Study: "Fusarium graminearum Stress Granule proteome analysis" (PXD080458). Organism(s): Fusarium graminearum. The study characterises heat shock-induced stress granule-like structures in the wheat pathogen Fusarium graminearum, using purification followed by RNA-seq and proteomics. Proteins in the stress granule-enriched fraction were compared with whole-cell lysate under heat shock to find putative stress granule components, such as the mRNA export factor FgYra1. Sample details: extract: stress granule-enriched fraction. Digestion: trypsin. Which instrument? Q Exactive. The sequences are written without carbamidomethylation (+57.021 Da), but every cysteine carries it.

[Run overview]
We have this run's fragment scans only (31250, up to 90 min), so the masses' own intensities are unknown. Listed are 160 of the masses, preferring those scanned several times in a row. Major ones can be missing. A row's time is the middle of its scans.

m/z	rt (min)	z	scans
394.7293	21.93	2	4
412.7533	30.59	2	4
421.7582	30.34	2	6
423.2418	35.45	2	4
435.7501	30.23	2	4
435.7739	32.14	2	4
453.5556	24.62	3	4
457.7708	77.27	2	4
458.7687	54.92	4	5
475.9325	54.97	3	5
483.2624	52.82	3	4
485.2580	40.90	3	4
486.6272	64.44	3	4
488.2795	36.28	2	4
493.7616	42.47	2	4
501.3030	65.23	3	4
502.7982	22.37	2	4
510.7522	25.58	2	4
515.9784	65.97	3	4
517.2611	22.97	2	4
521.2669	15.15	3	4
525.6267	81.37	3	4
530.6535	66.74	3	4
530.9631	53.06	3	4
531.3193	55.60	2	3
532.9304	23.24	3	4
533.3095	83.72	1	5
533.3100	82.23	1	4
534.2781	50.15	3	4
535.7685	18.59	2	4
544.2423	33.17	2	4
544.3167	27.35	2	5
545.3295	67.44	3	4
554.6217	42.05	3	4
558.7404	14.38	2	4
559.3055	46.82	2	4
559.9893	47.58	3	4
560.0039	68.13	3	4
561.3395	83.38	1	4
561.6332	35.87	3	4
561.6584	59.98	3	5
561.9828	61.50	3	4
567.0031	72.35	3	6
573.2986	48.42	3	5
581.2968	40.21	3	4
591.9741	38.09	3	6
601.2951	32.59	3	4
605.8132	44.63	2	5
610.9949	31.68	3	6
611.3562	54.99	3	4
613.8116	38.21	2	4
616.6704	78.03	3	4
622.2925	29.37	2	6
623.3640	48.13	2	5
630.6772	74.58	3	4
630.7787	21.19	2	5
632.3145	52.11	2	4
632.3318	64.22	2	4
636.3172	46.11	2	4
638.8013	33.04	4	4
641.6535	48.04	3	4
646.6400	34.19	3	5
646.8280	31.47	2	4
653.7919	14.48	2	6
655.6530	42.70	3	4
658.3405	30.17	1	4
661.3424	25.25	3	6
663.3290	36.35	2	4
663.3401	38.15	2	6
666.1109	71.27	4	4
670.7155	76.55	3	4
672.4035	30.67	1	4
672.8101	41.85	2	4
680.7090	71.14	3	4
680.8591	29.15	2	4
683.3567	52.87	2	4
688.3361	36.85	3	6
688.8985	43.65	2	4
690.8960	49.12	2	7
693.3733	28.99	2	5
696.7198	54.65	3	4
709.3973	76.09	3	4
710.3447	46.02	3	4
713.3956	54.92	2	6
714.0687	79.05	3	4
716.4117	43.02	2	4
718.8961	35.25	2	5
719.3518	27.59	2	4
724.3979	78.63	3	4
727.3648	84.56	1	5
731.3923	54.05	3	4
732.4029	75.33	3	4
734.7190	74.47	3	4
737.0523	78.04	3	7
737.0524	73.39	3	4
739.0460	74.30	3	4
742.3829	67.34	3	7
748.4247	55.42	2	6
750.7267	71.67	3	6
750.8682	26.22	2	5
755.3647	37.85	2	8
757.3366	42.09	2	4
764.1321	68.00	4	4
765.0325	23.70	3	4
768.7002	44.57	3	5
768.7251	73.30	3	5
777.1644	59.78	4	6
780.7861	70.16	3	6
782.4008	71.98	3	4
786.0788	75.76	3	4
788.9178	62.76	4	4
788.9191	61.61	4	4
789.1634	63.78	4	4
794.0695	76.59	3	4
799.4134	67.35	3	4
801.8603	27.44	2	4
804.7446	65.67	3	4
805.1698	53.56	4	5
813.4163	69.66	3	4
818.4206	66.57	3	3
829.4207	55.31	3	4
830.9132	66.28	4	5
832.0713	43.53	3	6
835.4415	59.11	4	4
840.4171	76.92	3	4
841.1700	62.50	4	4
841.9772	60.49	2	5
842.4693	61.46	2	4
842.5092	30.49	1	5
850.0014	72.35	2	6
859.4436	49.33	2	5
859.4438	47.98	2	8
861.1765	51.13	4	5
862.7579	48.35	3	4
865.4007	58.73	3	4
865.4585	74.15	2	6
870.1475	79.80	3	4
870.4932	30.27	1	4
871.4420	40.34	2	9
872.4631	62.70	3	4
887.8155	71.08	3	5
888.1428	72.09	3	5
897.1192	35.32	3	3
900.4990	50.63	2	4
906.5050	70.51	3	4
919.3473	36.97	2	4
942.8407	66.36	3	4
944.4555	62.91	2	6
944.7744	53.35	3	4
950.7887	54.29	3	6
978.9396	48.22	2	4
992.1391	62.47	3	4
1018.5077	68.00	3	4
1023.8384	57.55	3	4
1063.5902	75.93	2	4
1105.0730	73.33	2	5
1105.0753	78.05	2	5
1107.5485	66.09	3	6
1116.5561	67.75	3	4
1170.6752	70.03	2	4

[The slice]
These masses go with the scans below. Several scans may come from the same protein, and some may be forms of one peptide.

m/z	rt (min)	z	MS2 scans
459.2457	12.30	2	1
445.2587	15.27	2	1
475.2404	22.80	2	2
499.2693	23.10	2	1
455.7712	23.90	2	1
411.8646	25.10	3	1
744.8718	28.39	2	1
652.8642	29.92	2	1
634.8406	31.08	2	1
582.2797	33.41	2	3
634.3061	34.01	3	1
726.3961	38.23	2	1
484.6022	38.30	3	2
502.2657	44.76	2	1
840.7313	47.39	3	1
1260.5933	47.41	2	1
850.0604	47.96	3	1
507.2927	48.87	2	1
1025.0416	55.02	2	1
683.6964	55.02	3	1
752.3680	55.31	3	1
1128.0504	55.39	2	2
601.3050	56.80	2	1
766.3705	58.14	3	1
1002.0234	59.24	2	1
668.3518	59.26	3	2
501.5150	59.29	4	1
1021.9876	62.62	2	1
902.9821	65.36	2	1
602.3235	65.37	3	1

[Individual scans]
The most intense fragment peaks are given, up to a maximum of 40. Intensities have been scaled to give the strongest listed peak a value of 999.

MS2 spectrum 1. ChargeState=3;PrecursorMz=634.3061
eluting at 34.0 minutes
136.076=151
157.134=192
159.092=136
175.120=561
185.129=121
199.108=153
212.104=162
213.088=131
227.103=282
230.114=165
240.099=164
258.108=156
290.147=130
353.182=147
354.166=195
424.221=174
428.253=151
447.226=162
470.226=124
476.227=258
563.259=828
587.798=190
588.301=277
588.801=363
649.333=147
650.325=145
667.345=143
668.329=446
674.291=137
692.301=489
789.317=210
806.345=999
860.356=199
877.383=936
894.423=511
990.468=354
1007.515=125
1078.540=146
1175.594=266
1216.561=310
What each peak is: y6 (806.345), y7 (877.383), y4 (563.259), y1 (175.120), b8-NH3 (894.423), y5 (692.301), b6-NH3 (668.329), y8 (990.468), y10 (1216.561), int. PE (227.103), y3 (476.227), y6-NH3 (789.317), y7-NH3 (860.356), b3-NH3 (354.166), int. LA-CO (157.134), b4-H2O (424.221), a2 (230.114), b2-H2O (240.099), b8-H2O++ (447.226), b2 (258.108), int. PE-CO (199.108), int. LAKD (428.253), b3-H2O (353.182), b10-NH3 (1078.540), b6-H2O (667.345), y5-H2O (674.291), imm W (159.092), int. DP (213.088), y2 (290.147), b9-NH3 (1007.515), int. KDPE (470.226), int. LA (185.129)
Leading candidate: QELAKDPELANESWDR (prob. 99%)

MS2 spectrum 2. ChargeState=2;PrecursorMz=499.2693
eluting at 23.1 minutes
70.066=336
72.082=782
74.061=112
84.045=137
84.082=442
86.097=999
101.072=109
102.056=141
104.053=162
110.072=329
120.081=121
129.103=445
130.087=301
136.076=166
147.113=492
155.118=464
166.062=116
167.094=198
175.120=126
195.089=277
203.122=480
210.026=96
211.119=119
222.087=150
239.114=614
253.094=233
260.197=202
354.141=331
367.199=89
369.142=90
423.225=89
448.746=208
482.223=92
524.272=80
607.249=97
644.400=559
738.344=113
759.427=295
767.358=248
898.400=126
What each peak is: imm L/I (86.097), b2 (239.114), y6 (644.400), y1 (147.113), y1-H2O (129.103), imm K-NH3 (84.082), imm P (70.066), b3 (354.141), imm H (110.072), y1-NH3 (130.087), y7 (759.427), int. HD (253.094), y8++ (448.746), y2 (260.197), a2 (211.119), b7 (738.344), a1 (74.061), b6-H2O (607.249)
Leading candidate: THDPSSILK (prob. 99%)
Likely interfering peptide: VMNETFEK [z=2] - y3 (423.225), y4 (524.272), y6 (767.358), y7 (898.400)

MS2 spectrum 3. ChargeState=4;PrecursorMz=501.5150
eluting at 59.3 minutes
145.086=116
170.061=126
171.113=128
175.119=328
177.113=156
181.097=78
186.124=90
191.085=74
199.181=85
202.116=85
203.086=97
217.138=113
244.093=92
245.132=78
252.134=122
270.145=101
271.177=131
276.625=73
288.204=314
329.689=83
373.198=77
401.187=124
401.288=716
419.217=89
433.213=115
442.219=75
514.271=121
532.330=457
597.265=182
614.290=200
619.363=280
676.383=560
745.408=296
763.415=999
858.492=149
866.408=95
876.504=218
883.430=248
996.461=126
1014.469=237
What each peak is: y7 (763.415), y3 (401.288), y6 (676.383), y4 (532.330), y1 (175.119), y2 (288.204), y7-H2O (745.408), y5 (619.363), b9 (883.430), b10 (1014.469), y8 (876.504), b6 (614.290), b6-NH3 (597.265), y8-H2O (858.492), y2-NH3 (271.177), b10-H2O (996.461), int. PTAM (401.187), int. PTA-H2O (252.134), int. PTAML (514.271), b9-H2O++ (433.213), int. ML-CO (217.138), int. PTA (270.145), int. AM (203.086), b9-NH3 (866.408), int. DQ (244.093), b2 (186.124), y6-H2O++ (329.689), int. ML (245.132), b9++ (442.219)
Leading candidate: GKDQANPTAMLLSGSMLLR (prob. 99%)

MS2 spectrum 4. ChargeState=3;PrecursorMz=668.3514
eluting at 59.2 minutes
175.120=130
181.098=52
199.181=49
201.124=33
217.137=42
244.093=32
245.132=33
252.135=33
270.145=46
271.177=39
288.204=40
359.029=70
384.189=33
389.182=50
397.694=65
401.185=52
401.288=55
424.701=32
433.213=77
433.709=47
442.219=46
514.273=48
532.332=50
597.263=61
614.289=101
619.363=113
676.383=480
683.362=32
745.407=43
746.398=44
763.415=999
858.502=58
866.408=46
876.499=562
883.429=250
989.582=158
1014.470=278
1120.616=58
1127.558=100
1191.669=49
The same neutral mass as scan 3, at another charge and at about the same time. Recurring here: scan 3's y1, y2, y3, y4, y5, y6, y7 and y8.
What each peak is: y7 (763.415), y8 (876.499), y6 (676.383), b10 (1014.470), b9 (883.429), y9 (989.582), y1 (175.120), y5 (619.363), b6 (614.289), b11 (1127.558), b9-H2O++ (433.213), b8-H2O++ (397.694), b6-NH3 (597.263), y10 (1120.616), y3 (401.288), int. PTAM (401.185), y4 (532.332), y11 (1191.669), int. PTAML (514.273), b9-NH3++ (433.709), int. PTA (270.145), b9-NH3 (866.408), b9++ (442.219), y7-H2O (745.407), int. ML-CO (217.137), y2 (288.204), y2-NH3 (271.177), int. LS (201.124), int. ANPT (384.189), int. ML (245.132), int. PTA-H2O (252.135), int. DQ (244.093)
Leading candidate: GKDQANPTAMLLSGSMLLR (prob. 99%)

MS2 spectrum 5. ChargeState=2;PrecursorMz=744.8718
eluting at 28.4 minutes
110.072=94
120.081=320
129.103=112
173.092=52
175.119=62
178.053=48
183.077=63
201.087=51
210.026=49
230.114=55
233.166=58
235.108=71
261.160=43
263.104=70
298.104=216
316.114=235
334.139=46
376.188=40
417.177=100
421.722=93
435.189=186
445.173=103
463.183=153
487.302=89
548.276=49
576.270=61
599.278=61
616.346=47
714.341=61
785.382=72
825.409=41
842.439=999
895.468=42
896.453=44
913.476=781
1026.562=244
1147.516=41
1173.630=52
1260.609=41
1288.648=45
What each peak is: y7 (842.439), y8 (913.476), imm F (120.081), y9 (1026.562), b3 (316.114), b3-H2O (298.104), a4 (435.189), b4 (463.183), y1-H2O (129.103), b4-H2O (445.173), y7++ (421.722), y4 (487.302), int. DF-CO (235.108), int. DF (263.104), b2-H2O (183.077), b5 (576.270), int. PEESR (599.278), int. FI-CO (233.166), y10 (1173.630), a2 (173.092), b2 (201.087), a5 (548.276), y5 (616.346), int. ADF (334.139), y11 (1288.648), y8-NH3 (896.453), int. FI (261.160), y8-H2O (895.468), y7-NH3 (825.409), int. DFI (376.188)
Leading candidate: EADFIAPEESRPK (prob. 99%)

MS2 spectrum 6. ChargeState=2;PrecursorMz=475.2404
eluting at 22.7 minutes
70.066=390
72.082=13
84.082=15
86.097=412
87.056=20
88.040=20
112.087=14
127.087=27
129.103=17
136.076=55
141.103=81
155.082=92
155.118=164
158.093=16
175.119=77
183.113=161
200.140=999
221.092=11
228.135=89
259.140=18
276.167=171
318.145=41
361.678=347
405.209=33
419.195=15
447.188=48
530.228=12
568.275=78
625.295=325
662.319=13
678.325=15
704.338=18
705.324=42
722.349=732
What each peak is: a2 (200.140), y6 (722.349), imm L/I (86.097), imm P (70.066), y6++ (361.678), y5 (625.295), y2 (276.167), int. PG (155.082), b2 (228.135), y4 (568.275), y1 (175.119), imm Y (136.076), int. PGYE (447.188), y6-NH3 (705.324), int. PGY (318.145), y3 (405.209), int. PG-CO (127.087), a1 (87.056), y2-NH3 (259.140), y6-H2O (704.338), y1-NH3 (158.093), imm R-NH3 (112.087), int. GY (221.092)
Leading candidate: NIPGYETR (prob. 99%)

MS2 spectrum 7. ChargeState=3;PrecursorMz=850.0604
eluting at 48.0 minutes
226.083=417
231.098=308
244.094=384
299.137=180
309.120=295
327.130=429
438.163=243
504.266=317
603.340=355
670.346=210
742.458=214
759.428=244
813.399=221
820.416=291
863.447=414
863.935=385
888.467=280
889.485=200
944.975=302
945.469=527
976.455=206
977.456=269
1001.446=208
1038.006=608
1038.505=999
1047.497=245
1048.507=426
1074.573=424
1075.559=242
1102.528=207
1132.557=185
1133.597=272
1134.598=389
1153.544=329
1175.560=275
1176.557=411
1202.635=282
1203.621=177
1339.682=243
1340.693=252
What each peak is: y19++ isotope (1038.505), y19++ (1038.006), y17++ isotope (945.469), b3-H2O (327.130), y10 (1074.573), b2-H2O (226.083), y16++ (863.447), b2 (244.094), y5 (603.340), y4 (504.266), y17++ (944.975), y11 (1202.635), y8 (888.467), y12 isotope (1340.693), y7 (759.428), y12 (1339.682), y12++ (670.346), y20++ (1102.528)
Leading candidate: ENTEGEYSGLEHQSVEGVVES[+27.9949]LK (prob. 85%) / something unlisted (prob. 15%)

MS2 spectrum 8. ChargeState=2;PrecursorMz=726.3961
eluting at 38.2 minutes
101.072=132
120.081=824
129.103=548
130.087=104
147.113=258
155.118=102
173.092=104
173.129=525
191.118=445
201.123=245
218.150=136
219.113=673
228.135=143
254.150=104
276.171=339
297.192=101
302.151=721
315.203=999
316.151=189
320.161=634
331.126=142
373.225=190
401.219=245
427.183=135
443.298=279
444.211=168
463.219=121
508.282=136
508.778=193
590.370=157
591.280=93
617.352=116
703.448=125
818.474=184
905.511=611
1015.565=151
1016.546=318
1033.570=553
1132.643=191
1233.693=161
What each peak is: y3 (315.203), imm F (120.081), b3-H2O (302.151), b2 (219.113), b3 (320.161), y8 (905.511), y9 (1033.570), y1-H2O (129.103), a2 (191.118), int. FK (276.171), y9-NH3 (1016.546), y4 (443.298), y1 (147.113), b4-H2O (401.219), y2-NH3 (201.123), y9-NH3++ (508.778), y10 (1132.643), int. FKP (373.225), int. SDI (316.151), y7 (818.474), int. QSDI (444.211), y11 (1233.693), y5 (590.370), y9-H2O (1015.565), int. VQ (228.135), int. QSD (331.126), y2 (218.150), y9-H2O++ (508.282), imm Q (101.072), y6 (703.448), int. SDIF (463.219), y11++ (617.352), int. AT (173.092), y1-NH3 (130.087), y3-H2O (297.192)
Leading candidate: FATVQSDIFKPAK (prob. 99%)

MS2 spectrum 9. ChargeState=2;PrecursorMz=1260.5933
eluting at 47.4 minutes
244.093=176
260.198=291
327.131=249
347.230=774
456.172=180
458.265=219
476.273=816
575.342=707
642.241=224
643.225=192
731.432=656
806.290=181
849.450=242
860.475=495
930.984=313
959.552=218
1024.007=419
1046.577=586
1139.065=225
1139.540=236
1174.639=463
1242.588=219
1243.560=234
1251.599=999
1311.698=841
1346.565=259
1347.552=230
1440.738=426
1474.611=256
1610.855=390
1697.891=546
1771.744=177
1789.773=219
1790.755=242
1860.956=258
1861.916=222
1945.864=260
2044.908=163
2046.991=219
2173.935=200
Compared with scan 7, the neutral mass is about 27.99 Da lighter. The peaks in common include scan 7's b2. Shifted by that mass: that scan's y4 to 476.273, y5 to 575.342, y7 to 731.432, y8 to 860.475, y10 to 1046.577.
What each peak is: prec-H2O++ (1251.599), y12 (1311.698), y4 (476.273), y3 (347.230), y5 (575.342), y7 (731.432), y10 (1046.577), y16 (1697.891), y8 (860.475), y11 (1174.639), y13 (1440.738), y19++ (1024.007), y15 (1610.855), y17++ (930.984), y2 (260.198), b18 (1945.864), b12 (1346.565), y17 (1860.956), b13 (1474.611), b3-H2O (327.131), y16++ (849.450), y21++ (1139.065), b6-H2O (642.241), y4-H2O (458.265), b16 (1789.773), y19 (2046.991), y9 (959.552), b20 (2173.935), b6-NH3 (643.225), b7-NH3 (806.290), b4-H2O (456.172), b16-H2O (1771.744), b2 (244.093), b19 (2044.908)
Leading candidate: ENTEGEYSGLEHQSVEGVVESLK (prob. 99%)

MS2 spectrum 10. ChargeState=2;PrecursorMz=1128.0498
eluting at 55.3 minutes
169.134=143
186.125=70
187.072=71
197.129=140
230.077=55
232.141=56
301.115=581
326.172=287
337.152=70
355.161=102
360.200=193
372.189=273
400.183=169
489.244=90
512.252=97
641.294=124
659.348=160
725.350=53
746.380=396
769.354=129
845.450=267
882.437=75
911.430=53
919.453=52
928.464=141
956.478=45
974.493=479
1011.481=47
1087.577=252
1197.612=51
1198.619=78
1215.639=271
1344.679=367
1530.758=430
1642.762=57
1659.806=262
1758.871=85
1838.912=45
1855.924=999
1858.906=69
What each peak is: y17 (1855.924), b3 (301.115), y10 (974.493), y14 (1530.758), y8 (746.380), y13 (1344.679), int. PVE (326.172), a4 (372.189), y12 (1215.639), y9 (845.450), y15 (1659.806), y11 (1087.577), y4 (360.200), b4 (400.183), y7 (659.348), int. VP-CO (169.134), y17++ (928.464), int. VP (197.129), int. PVEWEQ (769.354), int. PVEWE (641.294), int. PVEW (512.252), y5 (489.244), y16 (1758.871), y12-NH3 (1198.619), b2 (187.072), y15-NH3 (1642.762), y2 (232.141), int. DN (230.077), b8 (911.430), b7 (725.350), y17-H2O++ (919.453), y10-H2O (956.478), y17-NH3 (1838.912)
Leading candidate: ADNVPVEWEQIEVSGLEGAGR (prob. 99%)

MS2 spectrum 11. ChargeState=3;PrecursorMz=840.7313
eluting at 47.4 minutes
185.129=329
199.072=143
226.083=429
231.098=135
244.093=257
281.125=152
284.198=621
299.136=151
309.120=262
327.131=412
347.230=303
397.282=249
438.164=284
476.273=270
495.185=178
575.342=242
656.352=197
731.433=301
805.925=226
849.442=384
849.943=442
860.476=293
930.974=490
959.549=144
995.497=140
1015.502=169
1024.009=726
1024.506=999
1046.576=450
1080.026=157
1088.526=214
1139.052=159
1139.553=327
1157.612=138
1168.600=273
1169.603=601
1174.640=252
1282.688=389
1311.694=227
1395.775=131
Same neutral mass as scan 9, at another charge and at about the same time. The peaks in common include scan 9's y9, y10, y11, y12, y16++, y17++, y19++ and y21++.
What each peak is: y19++ isotope (1024.506), y19++ (1024.009), y17++ (930.974), y10 (1046.576), y16++ isotope (849.943), b2-H2O (226.083), b3-H2O (327.131), y16++ (849.442), y21++ isotope (1139.553), y3 (347.230), y7 (731.433), y8 (860.476), y4 (476.273), b2 (244.093), y11 (1174.640), y5 (575.342), y12 (1311.694), y15++ (805.925), y20++ (1088.526), y12++ (656.352), y19-NH3++ (1015.502), y21++ (1139.052), y9 (959.549), y18++ (995.497), y11-NH3 (1157.612), int. TE (231.098)
Leading candidate: ENTEGEYSGLEHQSVEGVVESLK (prob. 99%)

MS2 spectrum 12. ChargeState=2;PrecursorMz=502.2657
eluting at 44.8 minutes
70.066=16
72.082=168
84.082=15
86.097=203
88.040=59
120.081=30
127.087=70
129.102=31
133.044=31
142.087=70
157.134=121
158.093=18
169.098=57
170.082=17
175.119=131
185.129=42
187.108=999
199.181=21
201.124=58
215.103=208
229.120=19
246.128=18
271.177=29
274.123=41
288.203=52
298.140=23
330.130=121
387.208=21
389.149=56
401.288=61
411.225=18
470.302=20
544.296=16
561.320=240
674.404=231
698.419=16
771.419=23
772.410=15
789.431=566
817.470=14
What each peak is: a2 (187.108), y6 (789.431), y4 (561.320), y5 (674.404), b2 (215.103), imm L/I (86.097), imm V (72.082), y1 (175.119), b3 (330.130), y3 (401.288), a1 (88.040), int. DL-CO (201.124), int. DLC (389.149), y2 (288.203), int. LC (274.123), imm C(cam) (133.044), y2-NH3 (271.177), y6-H2O (771.419), int. LCI (387.208), int. DL (229.120), int. LC-CO (246.128), y1-NH3 (158.093), y4-NH3 (544.296), y6-NH3 (772.410)
Leading candidate: DVDLCIIR (prob. 99%)

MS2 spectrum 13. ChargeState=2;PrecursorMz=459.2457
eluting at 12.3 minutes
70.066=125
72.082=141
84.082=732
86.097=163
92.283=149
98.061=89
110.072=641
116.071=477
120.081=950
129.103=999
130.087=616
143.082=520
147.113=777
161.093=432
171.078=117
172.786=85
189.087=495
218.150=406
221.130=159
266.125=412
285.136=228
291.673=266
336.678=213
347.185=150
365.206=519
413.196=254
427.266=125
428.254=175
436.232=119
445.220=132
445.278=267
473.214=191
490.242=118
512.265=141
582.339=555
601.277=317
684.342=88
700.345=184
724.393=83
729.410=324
What each peak is: y1-H2O (129.103), imm F (120.081), y1 (147.113), imm K-NH3 (84.082), imm H (110.072), y1-NH3 (130.087), y5 (582.339), y6++ (365.206), b2 (189.087), a2 (161.093), int. HQ (266.125), y2 (218.150), y6 (729.410), b5 (601.277), y4 (445.278), y5++ (291.673), int. FHQ (413.196), int. FH (285.136), b4 (473.214), b6 (700.345), y4-NH3 (428.254), int. FHQV (512.265), imm V (72.082), a4 (445.220), y4-H2O (427.266), int. HQVA (436.232), b2-H2O (171.078)
Leading candidate: STFHQVAK (prob. 99%)

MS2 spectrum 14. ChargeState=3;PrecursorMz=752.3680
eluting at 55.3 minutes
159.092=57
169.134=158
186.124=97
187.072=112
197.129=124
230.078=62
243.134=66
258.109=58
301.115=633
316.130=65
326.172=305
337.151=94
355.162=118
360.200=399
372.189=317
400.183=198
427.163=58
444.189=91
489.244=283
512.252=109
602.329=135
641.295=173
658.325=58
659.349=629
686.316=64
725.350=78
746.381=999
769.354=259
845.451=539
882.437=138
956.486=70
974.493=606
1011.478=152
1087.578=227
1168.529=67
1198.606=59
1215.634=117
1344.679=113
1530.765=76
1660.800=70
Same neutral mass as scan 10, in a different charge state and at about the same time. Recurring here: that scan's y7, y8, y9, y10, y11, y12, y13 and y14.
What each peak is: y8 (746.381), b3 (301.115), y7 (659.349), y10 (974.493), y9 (845.451), y4 (360.200), a4 (372.189), int. PVE (326.172), y5 (489.244), int. PVEWEQ (769.354), y11 (1087.578), b4 (400.183), int. PVEWE (641.295), int. VP-CO (169.134), y6 (602.329), int. VP (197.129), y12 (1215.634), y13 (1344.679), b2 (187.072), int. PVEW (512.252), int. WEQ (444.189), b7 (725.350), y14 (1530.765), y10-H2O (956.486), b10 (1168.529), int. IE (243.134), int. EW (316.130), int. DN (230.078), y12-NH3 (1198.606), int. EQ (258.109), imm W (159.092)
Leading candidate: ADNVPVEWEQIEVSGLEGAGR (prob. 99%)

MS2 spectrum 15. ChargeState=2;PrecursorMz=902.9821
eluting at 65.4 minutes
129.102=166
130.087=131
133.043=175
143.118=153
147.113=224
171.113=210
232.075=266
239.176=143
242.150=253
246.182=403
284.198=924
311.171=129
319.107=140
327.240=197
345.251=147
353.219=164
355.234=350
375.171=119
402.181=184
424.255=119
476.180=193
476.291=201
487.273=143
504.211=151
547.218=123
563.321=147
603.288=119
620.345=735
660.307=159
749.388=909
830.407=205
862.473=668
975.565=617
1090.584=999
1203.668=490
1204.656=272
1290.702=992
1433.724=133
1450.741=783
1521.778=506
What each peak is: y10 (1090.584), y12 (1290.702), b3 (284.198), y7 (749.388), y13 (1450.741), y6 (620.345), y8 (862.473), y9 (975.565), y14 (1521.778), y11 (1203.668), y2 (246.182), b4 (355.234), int. AC (232.075), int. GIA (242.150), y1 (147.113), b2 (171.113), b8 (830.407), y4 (476.291), y3-H2O (327.240), int. CSLD (476.180), int. GIAC (402.181), imm C(cam) (133.043), y1-H2O (129.102), a2 (143.118), y5 (563.321), y3 (345.251), int. ACS (319.107), y1-NH3 (130.087), int. GSMV (375.171)
Leading candidate: LGIACSLDLIEGSMVVK (prob. 99%)

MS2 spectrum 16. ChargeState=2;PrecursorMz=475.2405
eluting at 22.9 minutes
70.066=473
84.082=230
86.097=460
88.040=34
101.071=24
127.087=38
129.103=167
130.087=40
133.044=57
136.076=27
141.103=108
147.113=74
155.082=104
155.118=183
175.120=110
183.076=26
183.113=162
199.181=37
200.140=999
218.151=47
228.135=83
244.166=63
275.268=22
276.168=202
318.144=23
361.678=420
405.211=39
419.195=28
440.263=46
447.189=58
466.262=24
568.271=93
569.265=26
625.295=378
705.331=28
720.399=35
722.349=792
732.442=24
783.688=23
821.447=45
The same precursor as scan 6 and at about the same time. The peaks in common include that scan's b2, y1, y2, y3, y4, y5, y6 and y6++.
What each peak is: a2 (200.140), y6 (722.349), imm P (70.066), imm L/I (86.097), y6++ (361.678), y5 (625.295), y2 (276.168), y1 (175.120), int. PG (155.082), y4 (568.271), b2 (228.135), int. PGYE (447.189), y3 (405.211), int. PG-CO (127.087), imm Y (136.076), int. PGY (318.144)
Leading candidate: NIPGYETR (prob. 99%)

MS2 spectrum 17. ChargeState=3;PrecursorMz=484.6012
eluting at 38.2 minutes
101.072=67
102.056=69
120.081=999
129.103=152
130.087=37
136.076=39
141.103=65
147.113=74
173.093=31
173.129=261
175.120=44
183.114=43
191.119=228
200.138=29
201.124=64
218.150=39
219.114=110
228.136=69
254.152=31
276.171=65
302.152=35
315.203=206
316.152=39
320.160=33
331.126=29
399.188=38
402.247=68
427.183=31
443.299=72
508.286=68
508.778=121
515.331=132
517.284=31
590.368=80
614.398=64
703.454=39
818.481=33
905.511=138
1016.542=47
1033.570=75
Same neutral mass as scan 8, at another charge and at about the same time. Recurring here: scan 8's y2, y3, y4, y5, y6, y7, y8 and y9.
What each peak is: imm F (120.081), a2 (191.119), y3 (315.203), y1-H2O (129.103), y8 (905.511), y9-NH3++ (508.778), b2 (219.114), y5 (590.368), y9 (1033.570), y1 (147.113), y4 (443.299), int. VQ (228.136), y9-H2O++ (508.286), imm Q (101.072), int. FK (276.171), y2-NH3 (201.124), y9-NH3 (1016.542), y2 (218.150), int. SDI (316.152), y6 (703.454), y1-NH3 (130.087), b3-H2O (302.152), y7 (818.481), b3 (320.160), int. AT (173.093), y9++ (517.284), int. QSD (331.126), y2-H2O (200.138)
Leading candidate: FATVQSDIFKPAK (prob. 99%)

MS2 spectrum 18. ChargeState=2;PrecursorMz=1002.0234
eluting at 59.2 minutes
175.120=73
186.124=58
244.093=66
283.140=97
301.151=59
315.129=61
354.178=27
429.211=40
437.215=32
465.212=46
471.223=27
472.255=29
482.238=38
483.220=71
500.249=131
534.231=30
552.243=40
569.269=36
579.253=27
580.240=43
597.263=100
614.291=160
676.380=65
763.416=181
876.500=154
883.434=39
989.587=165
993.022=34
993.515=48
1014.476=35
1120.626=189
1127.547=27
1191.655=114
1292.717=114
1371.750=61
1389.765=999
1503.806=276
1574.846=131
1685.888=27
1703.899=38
Same neutral mass as scan 4, in a different charge state and at about the same time. Shared peaks include that scan's b11, y1, y6, y7, y8, y9, y10 and y11.
What each peak is: y13 (1389.765), y14 (1503.806), y10 (1120.626), y7 (763.416), y9 (989.587), b6 (614.291), y8 (876.500), y15 (1574.846), b5 (500.249), y12 (1292.717), y11 (1191.655), b6-NH3 (597.263), b3-H2O (283.140), y1 (175.120), b5-NH3 (483.220), int. DQ (244.093), y6 (676.380), int. DQA (315.129), y13-H2O (1371.750), b3 (301.151), b2 (186.124), prec-NH3++ (993.515), b4 (429.211), b9 (883.434), b5-H2O (482.238), b10 (1014.476), prec-H2O++ (993.022), a5 (472.255), y16-NH3 (1685.888), b11 (1127.547)
Leading candidate: GKDQANPTAMLLSGSMLLR (prob. 99%)

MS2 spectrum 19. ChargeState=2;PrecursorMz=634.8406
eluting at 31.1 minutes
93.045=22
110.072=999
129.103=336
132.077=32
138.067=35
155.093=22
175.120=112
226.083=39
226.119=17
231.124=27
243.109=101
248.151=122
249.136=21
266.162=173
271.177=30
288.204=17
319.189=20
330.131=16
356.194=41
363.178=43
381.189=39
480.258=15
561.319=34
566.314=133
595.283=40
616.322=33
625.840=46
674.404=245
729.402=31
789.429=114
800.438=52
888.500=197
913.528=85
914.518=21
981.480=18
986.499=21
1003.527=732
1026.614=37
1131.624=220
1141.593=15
Compared with scan 12, the neutral mass is about 265.15 Da heavier. Shared peaks include scan 12's y1, y2, y4, y5 and y6. Moved by the same mass: scan 12's b2 to 480.258 (b4 here), b3 to 595.283 (b5 here).
What each peak is: imm H (110.072), y8 (1003.527), y5 (674.404), y9 (1131.624), y7 (888.500), b2 (266.162), y9++ (566.314), b2-H2O (248.151), y6 (789.429), y1 (175.120), prec-H2O++ (625.840), b3-H2O (363.178), b5 (595.283), b3 (381.189), y4 (561.319), y2-NH3 (271.177), y8-NH3 (986.499), b2-NH3 (249.136), b8 (981.480), y2 (288.204), int. DVD (330.131), b4 (480.258)
Leading candidate: HKDVDLCIIR (prob. 99%)
Likely interfering peptide: NQIIAIQAQNR [z=2] - b2 (243.109), b3 (356.194), y5 (616.322), y6 (729.402), y7 (800.438), y8 (913.528), y9 (1026.614)

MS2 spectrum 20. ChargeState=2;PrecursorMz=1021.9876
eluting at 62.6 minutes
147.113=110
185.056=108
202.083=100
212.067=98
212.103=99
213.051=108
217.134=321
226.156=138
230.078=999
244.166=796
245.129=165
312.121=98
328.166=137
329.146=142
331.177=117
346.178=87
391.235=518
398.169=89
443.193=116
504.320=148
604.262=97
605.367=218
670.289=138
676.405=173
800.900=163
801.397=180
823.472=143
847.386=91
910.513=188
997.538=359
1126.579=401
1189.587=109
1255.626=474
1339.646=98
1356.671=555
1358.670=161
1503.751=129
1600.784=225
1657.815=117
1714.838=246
What each peak is: b2 (230.078), y2 (244.166), y12 (1356.671), y3 (391.235), y11 (1255.626), y10 (1126.579), y9 (997.538), int. PF-CO (217.134), y16 (1714.838), y14 (1600.784), y5 (605.367), y8 (910.513), y14++ isotope (801.397), y6 (676.405), int. PF (245.129), y14++ (800.900), y4 (504.320), y7 (823.472), b3 (329.146), b7-NH3 (670.289), y2-H2O (226.156), int. PFT-H2O (328.166), y13 (1503.751), y15 (1657.815), b5 (443.193), y1 (147.113), b2-NH3 (213.051), a2 (202.083), int. GGP (212.103), y12-NH3 (1339.646), b3-NH3 (312.121), b2-H2O (212.067), int. PFTEE (604.262), int. PFT (346.178)
Leading candidate: DNVGGPFTEESSFATLFPK (prob. 99%)

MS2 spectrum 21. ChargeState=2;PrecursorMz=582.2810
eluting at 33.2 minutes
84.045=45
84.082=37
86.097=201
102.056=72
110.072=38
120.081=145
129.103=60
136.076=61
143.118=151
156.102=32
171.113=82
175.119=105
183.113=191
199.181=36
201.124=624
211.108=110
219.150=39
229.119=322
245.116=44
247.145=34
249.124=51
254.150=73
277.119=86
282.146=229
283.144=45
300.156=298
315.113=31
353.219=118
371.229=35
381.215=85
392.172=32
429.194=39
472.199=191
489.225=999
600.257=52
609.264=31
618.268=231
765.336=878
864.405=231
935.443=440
What each peak is: y4 (489.225), y6 (765.336), a2 (201.124), y8 (935.443), b2 (229.119), b3 (300.156), y5 (618.268), y7 (864.405), b3-H2O (282.146), y4-NH3 (472.199), int. VA-CO (143.118), imm F (120.081), b2-H2O (211.108), y1 (175.119), int. FE (277.119), b4-H2O (381.215), int. VA (171.113), a1 (102.056), y5-H2O (600.257), int. FE-CO (249.124), imm E-H2O (84.045), int. VF-CO (219.150), int. VF (247.145), y3 (392.172), int. PGC (315.113)
Leading candidate: EVAVFEPGCR (prob. 99%)

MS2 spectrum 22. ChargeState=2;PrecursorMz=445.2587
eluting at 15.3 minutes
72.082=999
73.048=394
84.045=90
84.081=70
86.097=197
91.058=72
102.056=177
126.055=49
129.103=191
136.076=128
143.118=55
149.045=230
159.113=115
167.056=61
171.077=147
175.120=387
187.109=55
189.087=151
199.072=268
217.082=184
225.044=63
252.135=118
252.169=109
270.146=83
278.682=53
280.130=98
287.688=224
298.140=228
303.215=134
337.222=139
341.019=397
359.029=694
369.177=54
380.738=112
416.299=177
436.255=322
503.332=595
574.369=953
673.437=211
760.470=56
What each peak is: imm V (72.082), y5 (574.369), y4 (503.332), y1 (175.120), prec-H2O++ (436.255), b2-H2O (199.072), b3-H2O (298.140), y5++ (287.688), y6 (673.437), imm L/I (86.097), b2 (217.082), y3 (416.299), a1 (102.056), a2 (189.087), y6++ (337.222), y2 (303.215), int. SV-CO (159.113), y7++ (380.738), y4++ (252.169), imm E-H2O (84.045), imm K-NH3 (84.081), y7 (760.470), int. SV (187.109), b4-H2O (369.177), y5-H2O++ (278.682)
Leading candidate: ESVASLKR (prob. 99%)

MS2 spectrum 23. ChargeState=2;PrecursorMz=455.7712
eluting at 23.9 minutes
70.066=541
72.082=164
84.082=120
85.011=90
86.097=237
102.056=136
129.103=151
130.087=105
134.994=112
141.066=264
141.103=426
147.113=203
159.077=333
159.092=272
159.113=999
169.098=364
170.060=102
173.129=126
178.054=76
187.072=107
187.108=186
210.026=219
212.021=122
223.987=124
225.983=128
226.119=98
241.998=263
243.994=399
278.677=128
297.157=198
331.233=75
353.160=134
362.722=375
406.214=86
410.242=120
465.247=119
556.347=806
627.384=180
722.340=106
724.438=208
What each peak is: a2 (159.113), y5 (556.347), imm P (70.066), y7++ (362.722), b2-H2O (169.098), imm L/I (86.097), y7 (724.438), y1 (147.113), int. APQ (297.157), b2 (187.108), y6 (627.384), imm V (72.082), y1-H2O (129.103), y5++ (278.677), imm K-NH3 (84.082), int. PQAI (410.242), int. PAPQA (465.247), y1-NH3 (130.087), int. PQ (226.119), y3 (331.233)
Leading candidate: SVPAPQAIK (prob. 99%)

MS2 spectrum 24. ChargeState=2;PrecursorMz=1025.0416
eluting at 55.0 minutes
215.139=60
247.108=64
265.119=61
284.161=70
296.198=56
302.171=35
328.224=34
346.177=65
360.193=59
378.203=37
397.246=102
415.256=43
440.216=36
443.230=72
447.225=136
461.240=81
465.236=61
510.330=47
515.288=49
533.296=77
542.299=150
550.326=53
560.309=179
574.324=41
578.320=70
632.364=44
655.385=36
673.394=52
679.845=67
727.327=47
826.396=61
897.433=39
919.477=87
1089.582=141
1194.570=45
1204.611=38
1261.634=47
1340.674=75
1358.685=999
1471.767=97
What each peak is: y14 (1358.685), b5-H2O (560.309), y11 (1089.582), b4-H2O (447.225), y15 (1471.767), y9 (919.477), y5 (533.296), y14-H2O (1340.674), int. TVT-H2O (284.161), b5 (578.320), y14++ (679.845), b3-H2O (346.177), b2-H2O (247.108), b4 (465.236), b2 (265.119), int. TL (215.139), a5 (550.326), b6-H2O (673.394), y5-H2O (515.288), y13 (1261.634), y6 (632.364), int. TVTL (415.256), y12 (1204.611), int. PGDGI (440.216), int. TVT (302.171), int. TLI (328.224)
Leading candidate: YTVTLIPGDGIGTEVAESVK (prob. 99%)

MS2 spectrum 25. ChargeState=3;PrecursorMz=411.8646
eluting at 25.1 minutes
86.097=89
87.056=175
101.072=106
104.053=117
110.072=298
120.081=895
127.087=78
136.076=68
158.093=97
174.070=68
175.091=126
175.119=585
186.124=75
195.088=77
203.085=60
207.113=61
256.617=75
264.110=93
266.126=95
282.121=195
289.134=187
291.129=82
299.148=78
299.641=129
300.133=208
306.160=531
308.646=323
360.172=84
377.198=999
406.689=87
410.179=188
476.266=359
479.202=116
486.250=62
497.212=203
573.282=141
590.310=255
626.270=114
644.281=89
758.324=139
What each peak is: y3 (377.198), imm F (120.081), y1 (175.119), y2 (306.160), y4 (476.266), imm H (110.072), y5 (590.310), b5 (497.212), b3 (282.121), b4 (410.179), y2-NH3 (289.134), imm N (87.056), y5-NH3 (573.282), b7 (758.324), int. AM-CO (175.091), imm M (104.053), b5-H2O (479.202), b6-H2O (626.270), imm Q (101.072), y1-NH3 (158.093), int. HQ (266.126), b3-H2O (264.110), b6 (644.281), y3-NH3 (360.172), int. GH (195.088), int. AM (203.085)
Leading candidate: SGHQSFNVAMR (prob. 99%)

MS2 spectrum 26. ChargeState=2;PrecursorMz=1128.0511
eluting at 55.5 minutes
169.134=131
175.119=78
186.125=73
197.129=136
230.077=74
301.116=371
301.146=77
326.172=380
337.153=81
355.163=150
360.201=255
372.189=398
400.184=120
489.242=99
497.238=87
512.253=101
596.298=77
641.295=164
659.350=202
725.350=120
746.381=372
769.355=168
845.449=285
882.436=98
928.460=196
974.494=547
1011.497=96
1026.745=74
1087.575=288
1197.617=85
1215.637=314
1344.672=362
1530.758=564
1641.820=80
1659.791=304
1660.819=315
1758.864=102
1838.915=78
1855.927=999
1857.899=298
Same precursor as scan 10 and at about the same time. Shared peaks include scan 10's y11, y12, y13, y14, y15, y16, y17 and y17++.
What each peak is: y17 (1855.927), y14 (1530.758), y10 (974.494), a4 (372.189), int. PVE (326.172), y8 (746.381), b3 (301.116), y13 (1344.672), y12 (1215.637), y15 (1659.791), y11 (1087.575), y9 (845.449), y4 (360.201), y7 (659.350), y17++ (928.460), int. PVEWEQ (769.355), int. PVEWE (641.295), int. VP (197.129), int. VP-CO (169.134), b4 (400.184), b7 (725.350), y16 (1758.864), int. PVEW (512.253), y5 (489.242), b5 (497.238), y12-H2O (1197.617), y1 (175.119), y17-NH3 (1838.915), b6 (596.298), int. DN (230.077)
Leading candidate: ADNVPVEWEQIEVSGLEGAGR (prob. 99%)

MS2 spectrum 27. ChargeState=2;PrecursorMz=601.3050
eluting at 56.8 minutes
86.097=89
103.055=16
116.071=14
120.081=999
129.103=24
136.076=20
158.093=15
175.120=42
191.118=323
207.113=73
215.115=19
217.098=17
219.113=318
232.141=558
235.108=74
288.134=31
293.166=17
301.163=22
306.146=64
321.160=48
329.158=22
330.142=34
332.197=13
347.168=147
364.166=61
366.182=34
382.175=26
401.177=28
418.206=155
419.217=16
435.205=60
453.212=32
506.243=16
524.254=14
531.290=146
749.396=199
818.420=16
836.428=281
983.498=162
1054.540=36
What each peak is: imm F (120.081), y2 (232.141), a2 (191.118), b2 (219.113), y8 (836.428), y7 (749.396), y9 (983.498), y4 (418.206), y3 (347.168), y5 (531.290), imm L/I (86.097), int. FS (235.108), int. FS-CO (207.113), int. AFS (306.146), int. FSF-H2O (364.166), b4-H2O (435.205), y1 (175.120), y10 (1054.540), b3 (366.182), y3-NH3 (330.142), b4 (453.212), int. AFS-H2O (288.134), y4-NH3 (401.177), int. FSF (382.175), y3-H2O (329.158), y2-NH3 (215.115), int. FS-H2O (217.098), y8-H2O (818.420), y1-NH3 (158.093), int. FAL (332.197)
Leading candidate: FAFSFALAN[+0.9840]GR (prob. 98%)

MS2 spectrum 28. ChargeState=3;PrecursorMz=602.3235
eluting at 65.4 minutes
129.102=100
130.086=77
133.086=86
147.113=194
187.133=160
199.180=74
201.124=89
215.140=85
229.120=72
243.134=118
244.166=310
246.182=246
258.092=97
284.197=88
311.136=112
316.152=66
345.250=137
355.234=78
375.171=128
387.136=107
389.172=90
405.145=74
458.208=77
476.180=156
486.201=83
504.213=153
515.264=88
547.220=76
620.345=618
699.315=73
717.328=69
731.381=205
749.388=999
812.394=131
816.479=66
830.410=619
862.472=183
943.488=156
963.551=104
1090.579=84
The same neutral mass as scan 15, at another charge and at about the same time. The peaks in common include scan 15's b8, y1, y2, y3, y6, y7, y8 and y10.
What each peak is: y7 (749.388), b8 (830.410), y6 (620.345), y2 (246.182), y7-H2O (731.381), y1 (147.113), y8 (862.472), int. CSLD (476.180), b9 (943.488), y3 (345.250), b8-H2O (812.394), int. GSMV (375.171), int. IE (243.134), y1-H2O (129.102), int. SL (201.124), b3 (284.197), b5 (515.264), int. IE-CO (215.140), y10 (1090.579), b4 (355.234), y1-NH3 (130.086), int. EGSM (405.145), int. LD (229.120), int. SLD (316.152)
Leading candidate: LGIACSLDLIEGSMVVK (prob. 99%)

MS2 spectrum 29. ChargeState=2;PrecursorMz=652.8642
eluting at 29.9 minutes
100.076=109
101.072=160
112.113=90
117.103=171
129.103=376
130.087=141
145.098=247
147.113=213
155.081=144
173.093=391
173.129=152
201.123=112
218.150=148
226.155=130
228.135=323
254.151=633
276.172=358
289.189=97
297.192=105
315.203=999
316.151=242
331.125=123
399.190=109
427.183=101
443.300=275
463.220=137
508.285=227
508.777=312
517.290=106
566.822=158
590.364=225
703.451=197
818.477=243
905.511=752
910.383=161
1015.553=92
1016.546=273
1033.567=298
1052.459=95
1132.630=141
Relative to scan 8, the neutral mass is about 147.06 Da lighter. The peaks in common include that scan's y3, y4, y5, y6, y7, y8, y9 and y10. Moved by the same mass: scan 8's b3 to 173.093 (b2 here).
What each peak is: y3 (315.203), y8 (905.511), b3-H2O (254.151), b2 (173.093), y1-H2O (129.103), int. FK (276.172), int. VQ (228.135), y9-NH3++ (508.777), y9 (1033.567), y4 (443.300), y9-NH3 (1016.546), a2 (145.098), y7 (818.477), int. SDI (316.151), y9-H2O++ (508.285), y5 (590.364), y1 (147.113), y6 (703.451), imm Q (101.072), y10++ (566.822), y2 (218.150), b2-H2O (155.081), y1-NH3 (130.087), y10 (1132.630), int. SDIF (463.220), int. KP (226.155), int. QSD (331.125), y2-NH3 (201.123), y9++ (517.290), y3-H2O (297.192), y9-H2O (1015.553)
Leading candidate: ATVQSDIFKPAK (prob. 99%)

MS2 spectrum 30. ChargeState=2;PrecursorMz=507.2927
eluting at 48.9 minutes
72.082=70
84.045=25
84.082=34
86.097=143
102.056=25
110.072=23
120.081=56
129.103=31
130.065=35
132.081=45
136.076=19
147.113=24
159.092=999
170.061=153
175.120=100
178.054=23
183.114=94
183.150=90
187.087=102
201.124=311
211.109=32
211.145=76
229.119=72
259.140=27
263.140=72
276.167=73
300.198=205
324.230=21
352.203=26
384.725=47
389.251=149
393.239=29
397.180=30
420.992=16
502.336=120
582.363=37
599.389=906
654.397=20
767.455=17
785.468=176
What each peak is: imm W (159.092), y5 (599.389), a2 (201.124), y5++ (300.198), y6 (785.468), y3 (389.251), imm L/I (86.097), y4 (502.336), y1 (175.120), int. PL-CO (183.150), int. PL (211.145), y2 (276.167), b2 (229.119), imm V (72.082), y6-NH3++ (384.725), y5-NH3 (582.363), b2-H2O (211.109), y6++ (393.239), y2-NH3 (259.140), imm E-H2O (84.045), a1 (102.056), int. PLI (324.230), y6-H2O (767.455)
Leading candidate: EVWPLITR (prob. 99%)

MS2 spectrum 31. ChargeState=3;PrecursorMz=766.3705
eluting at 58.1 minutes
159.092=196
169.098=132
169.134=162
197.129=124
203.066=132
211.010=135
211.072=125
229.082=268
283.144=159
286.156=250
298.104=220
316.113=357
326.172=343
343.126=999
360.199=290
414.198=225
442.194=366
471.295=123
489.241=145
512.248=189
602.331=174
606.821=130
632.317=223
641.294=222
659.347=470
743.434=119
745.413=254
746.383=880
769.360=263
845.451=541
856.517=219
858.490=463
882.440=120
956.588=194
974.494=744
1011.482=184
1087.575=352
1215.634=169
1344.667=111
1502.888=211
Compared with scan 26, this peptide measures about 42.00 Da heavier. Recurring here: scan 26's y5, y7, y8, y9, y10, y11, y12 and y13. Shifted by that mass: scan 26's b3 to 343.126, b4 to 442.194.
What each peak is: b3 (343.126), y8 (746.383), y10 (974.494), y9 (845.451), y7 (659.347), b4 (442.194), y11 (1087.575), int. PVE (326.172), y4 (360.199), b2 (229.082), y3-NH3 (286.156), a4 (414.198), int. PVEWE (641.294), imm W (159.092), int. PVEW (512.248), y6 (602.331), y12 (1215.634), int. VP-CO (169.134), y5 (489.241), b2-H2O (211.072), int. VP (197.129), y13 (1344.667)
Leading candidate: [+42.0106]-ADNVPVEWEQIEVSGLEGAGR (prob. 85%) / something unlisted (prob. 15%)

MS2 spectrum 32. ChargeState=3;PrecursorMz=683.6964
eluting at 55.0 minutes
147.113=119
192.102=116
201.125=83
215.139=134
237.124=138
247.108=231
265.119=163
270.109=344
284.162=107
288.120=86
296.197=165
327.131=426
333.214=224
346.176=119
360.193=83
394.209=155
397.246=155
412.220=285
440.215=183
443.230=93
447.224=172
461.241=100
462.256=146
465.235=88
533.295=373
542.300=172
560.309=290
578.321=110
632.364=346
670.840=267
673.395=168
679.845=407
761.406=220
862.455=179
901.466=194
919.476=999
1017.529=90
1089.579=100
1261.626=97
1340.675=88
The same neutral mass as scan 24, in a different charge state and at about the same time. Shared peaks include scan 24's b4, b5, y5, y6, y9, y11, y13 and y14++.
What each peak is: y9 (919.476), int. PGDG (327.131), y14++ (679.845), y5 (533.295), y6 (632.364), int. PGD (270.109), b5-H2O (560.309), y14-H2O++ (670.840), b2-H2O (247.108), y3 (333.214), y7 (761.406), y9-H2O (901.466), int. PGDGI (440.215), y8 (862.455), b4-H2O (447.224), b6-H2O (673.395), b2 (265.119), y4 (462.256), a2 (237.124), int. TL (215.139), y1 (147.113), b3-H2O (346.176), b5 (578.321), y11 (1089.579), y13 (1261.626), b10 (1017.529), y14-H2O (1340.675), b4 (465.235), int. GTE (288.120), int. TV (201.125)
Leading candidate: YTVTLIPGDGIGTEVAESVK (prob. 99%)

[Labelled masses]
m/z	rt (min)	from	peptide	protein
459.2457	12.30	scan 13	STFHQVAK	Isocitrate dehydrogenase [NAD] subunit 1, mitochondrial (A0A2H3GY98)
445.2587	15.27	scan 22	ESVASLKR	Isocitrate dehydrogenase [NAD] subunit 1, mitochondrial (A0A2H3GY98)
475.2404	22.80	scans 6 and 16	NIPGYETR	Isocitrate dehydrogenase [NAD] subunit 1, mitochondrial (A0A2H3GY98)
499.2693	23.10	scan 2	THDPSSILK	KRR-R motif-containing protein 1 (A0A4E9DVT4)
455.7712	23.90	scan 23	SVPAPQAIK	KRR-R motif-containing protein 1 (A0A4E9DVT4)
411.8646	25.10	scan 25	SGHQSFNVAMR	Isocitrate dehydrogenase [NAD] subunit 1, mitochondrial (A0A2H3GY98)
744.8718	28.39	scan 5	EADFIAPEESRPK	KRR-R motif-containing protein 1 (A0A4E9DVT4)
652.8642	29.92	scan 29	ATVQSDIFKPAK	Isocitrate dehydrogenase [NAD] subunit 1, mitochondrial (A0A2H3GY98)
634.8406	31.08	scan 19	HKDVDLCIIR	Isocitrate dehydrogenase [NAD] subunit 1, mitochondrial (A0A2H3GY98)
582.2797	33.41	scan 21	EVAVFEPGCR	Isocitrate dehydrogenase [NAD] subunit 1, mitochondrial (A0A2H3GY98)
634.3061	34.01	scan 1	QELAKDPELANESWDR	KRR-R motif-containing protein 1 (A0A4E9DVT4)
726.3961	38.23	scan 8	FATVQSDIFKPAK	Isocitrate dehydrogenase [NAD] subunit 1, mitochondrial (A0A2H3GY98)
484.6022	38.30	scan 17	FATVQSDIFKPAK	Isocitrate dehydrogenase [NAD] subunit 1, mitochondrial (A0A2H3GY98)
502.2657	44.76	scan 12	DVDLCIIR	Isocitrate dehydrogenase [NAD] subunit 1, mitochondrial (A0A2H3GY98)
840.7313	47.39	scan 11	ENTEGEYSGLEHQSVEGVVESLK	Isocitrate dehydrogenase [NAD] subunit 1, mitochondrial (A0A2H3GY98)
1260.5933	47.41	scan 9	ENTEGEYSGLEHQSVEGVVESLK	Isocitrate dehydrogenase [NAD] subunit 1, mitochondrial (A0A2H3GY98)
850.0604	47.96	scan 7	ENTEGEYSGLEHQSVEGVVES[+27.9949]LK	Isocitrate dehydrogenase [NAD] subunit 1, mitochondrial (A0A2H3GY98)
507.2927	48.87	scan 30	EVWPLITR	KRR-R motif-containing protein 1 (A0A4E9DVT4)
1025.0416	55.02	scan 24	YTVTLIPGDGIGTEVAESVK	Isocitrate dehydrogenase [NAD] subunit 1, mitochondrial (A0A2H3GY98)
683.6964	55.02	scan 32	YTVTLIPGDGIGTEVAESVK	Isocitrate dehydrogenase [NAD] subunit 1, mitochondrial (A0A2H3GY98)
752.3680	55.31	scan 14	ADNVPVEWEQIEVSGLEGAGR	Isocitrate dehydrogenase [NAD] subunit 1, mitochondrial (A0A2H3GY98)
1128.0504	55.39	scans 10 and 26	ADNVPVEWEQIEVSGLEGAGR	Isocitrate dehydrogenase [NAD] subunit 1, mitochondrial (A0A2H3GY98)
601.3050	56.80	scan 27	FAFSFALAN[+0.9840]GR	Isocitrate dehydrogenase [NAD] subunit 1, mitochondrial (A0A2H3GY98)
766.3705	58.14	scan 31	[+42.0106]-ADNVPVEWEQIEVSGLEGAGR	Isocitrate dehydrogenase [NAD] subunit 1, mitochondrial (A0A2H3GY98)
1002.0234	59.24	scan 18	GKDQANPTAMLLSGSMLLR	Isocitrate dehydrogenase [NAD] subunit 1, mitochondrial (A0A2H3GY98)
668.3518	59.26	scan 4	GKDQANPTAMLLSGSMLLR	Isocitrate dehydrogenase [NAD] subunit 1, mitochondrial (A0A2H3GY98)
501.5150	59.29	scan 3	GKDQANPTAMLLSGSMLLR	Isocitrate dehydrogenase [NAD] subunit 1, mitochondrial (A0A2H3GY98)
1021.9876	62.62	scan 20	DNVGGPFTEESSFATLFPK	KRR-R motif-containing protein 1 (A0A4E9DVT4)
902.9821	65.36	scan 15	LGIACSLDLIEGSMVVK	KRR-R motif-containing protein 1 (A0A4E9DVT4)
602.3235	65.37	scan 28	LGIACSLDLIEGSMVVK	KRR-R motif-containing protein 1 (A0A4E9DVT4)

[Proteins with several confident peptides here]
- Scans 1, 2, 5, 15, 20, 23, 28 and 30: 7 peptides of KRR-R motif-containing protein 1 (FUG_LOCUS356188, A0A4E9DVT4, Gibberella zeae). These scans cover residues 134-152, 160-167, 172-188, 193-201, 212-220, 262-277 and 356-368 of its 376 residues.
- Scans 3, 4, 6, 7, 8, 9, 10, 11, 12, 13, 14, 16, 17, 18, 19, 21, 22, 24, 25, 26, 27, 29, 31 and 32: 14 peptides of Isocitrate dehydrogenase [NAD] subunit 1, mitochondrial (FUG_LOCUS18700, A0A2H3GY98, Gibberella zeae). These scans cover residues 27-39, 44-63, 68-88, 95-102, 118-128, 142-182, 195-205, 226-233, 294-303 and 311-329 of its 378 residues.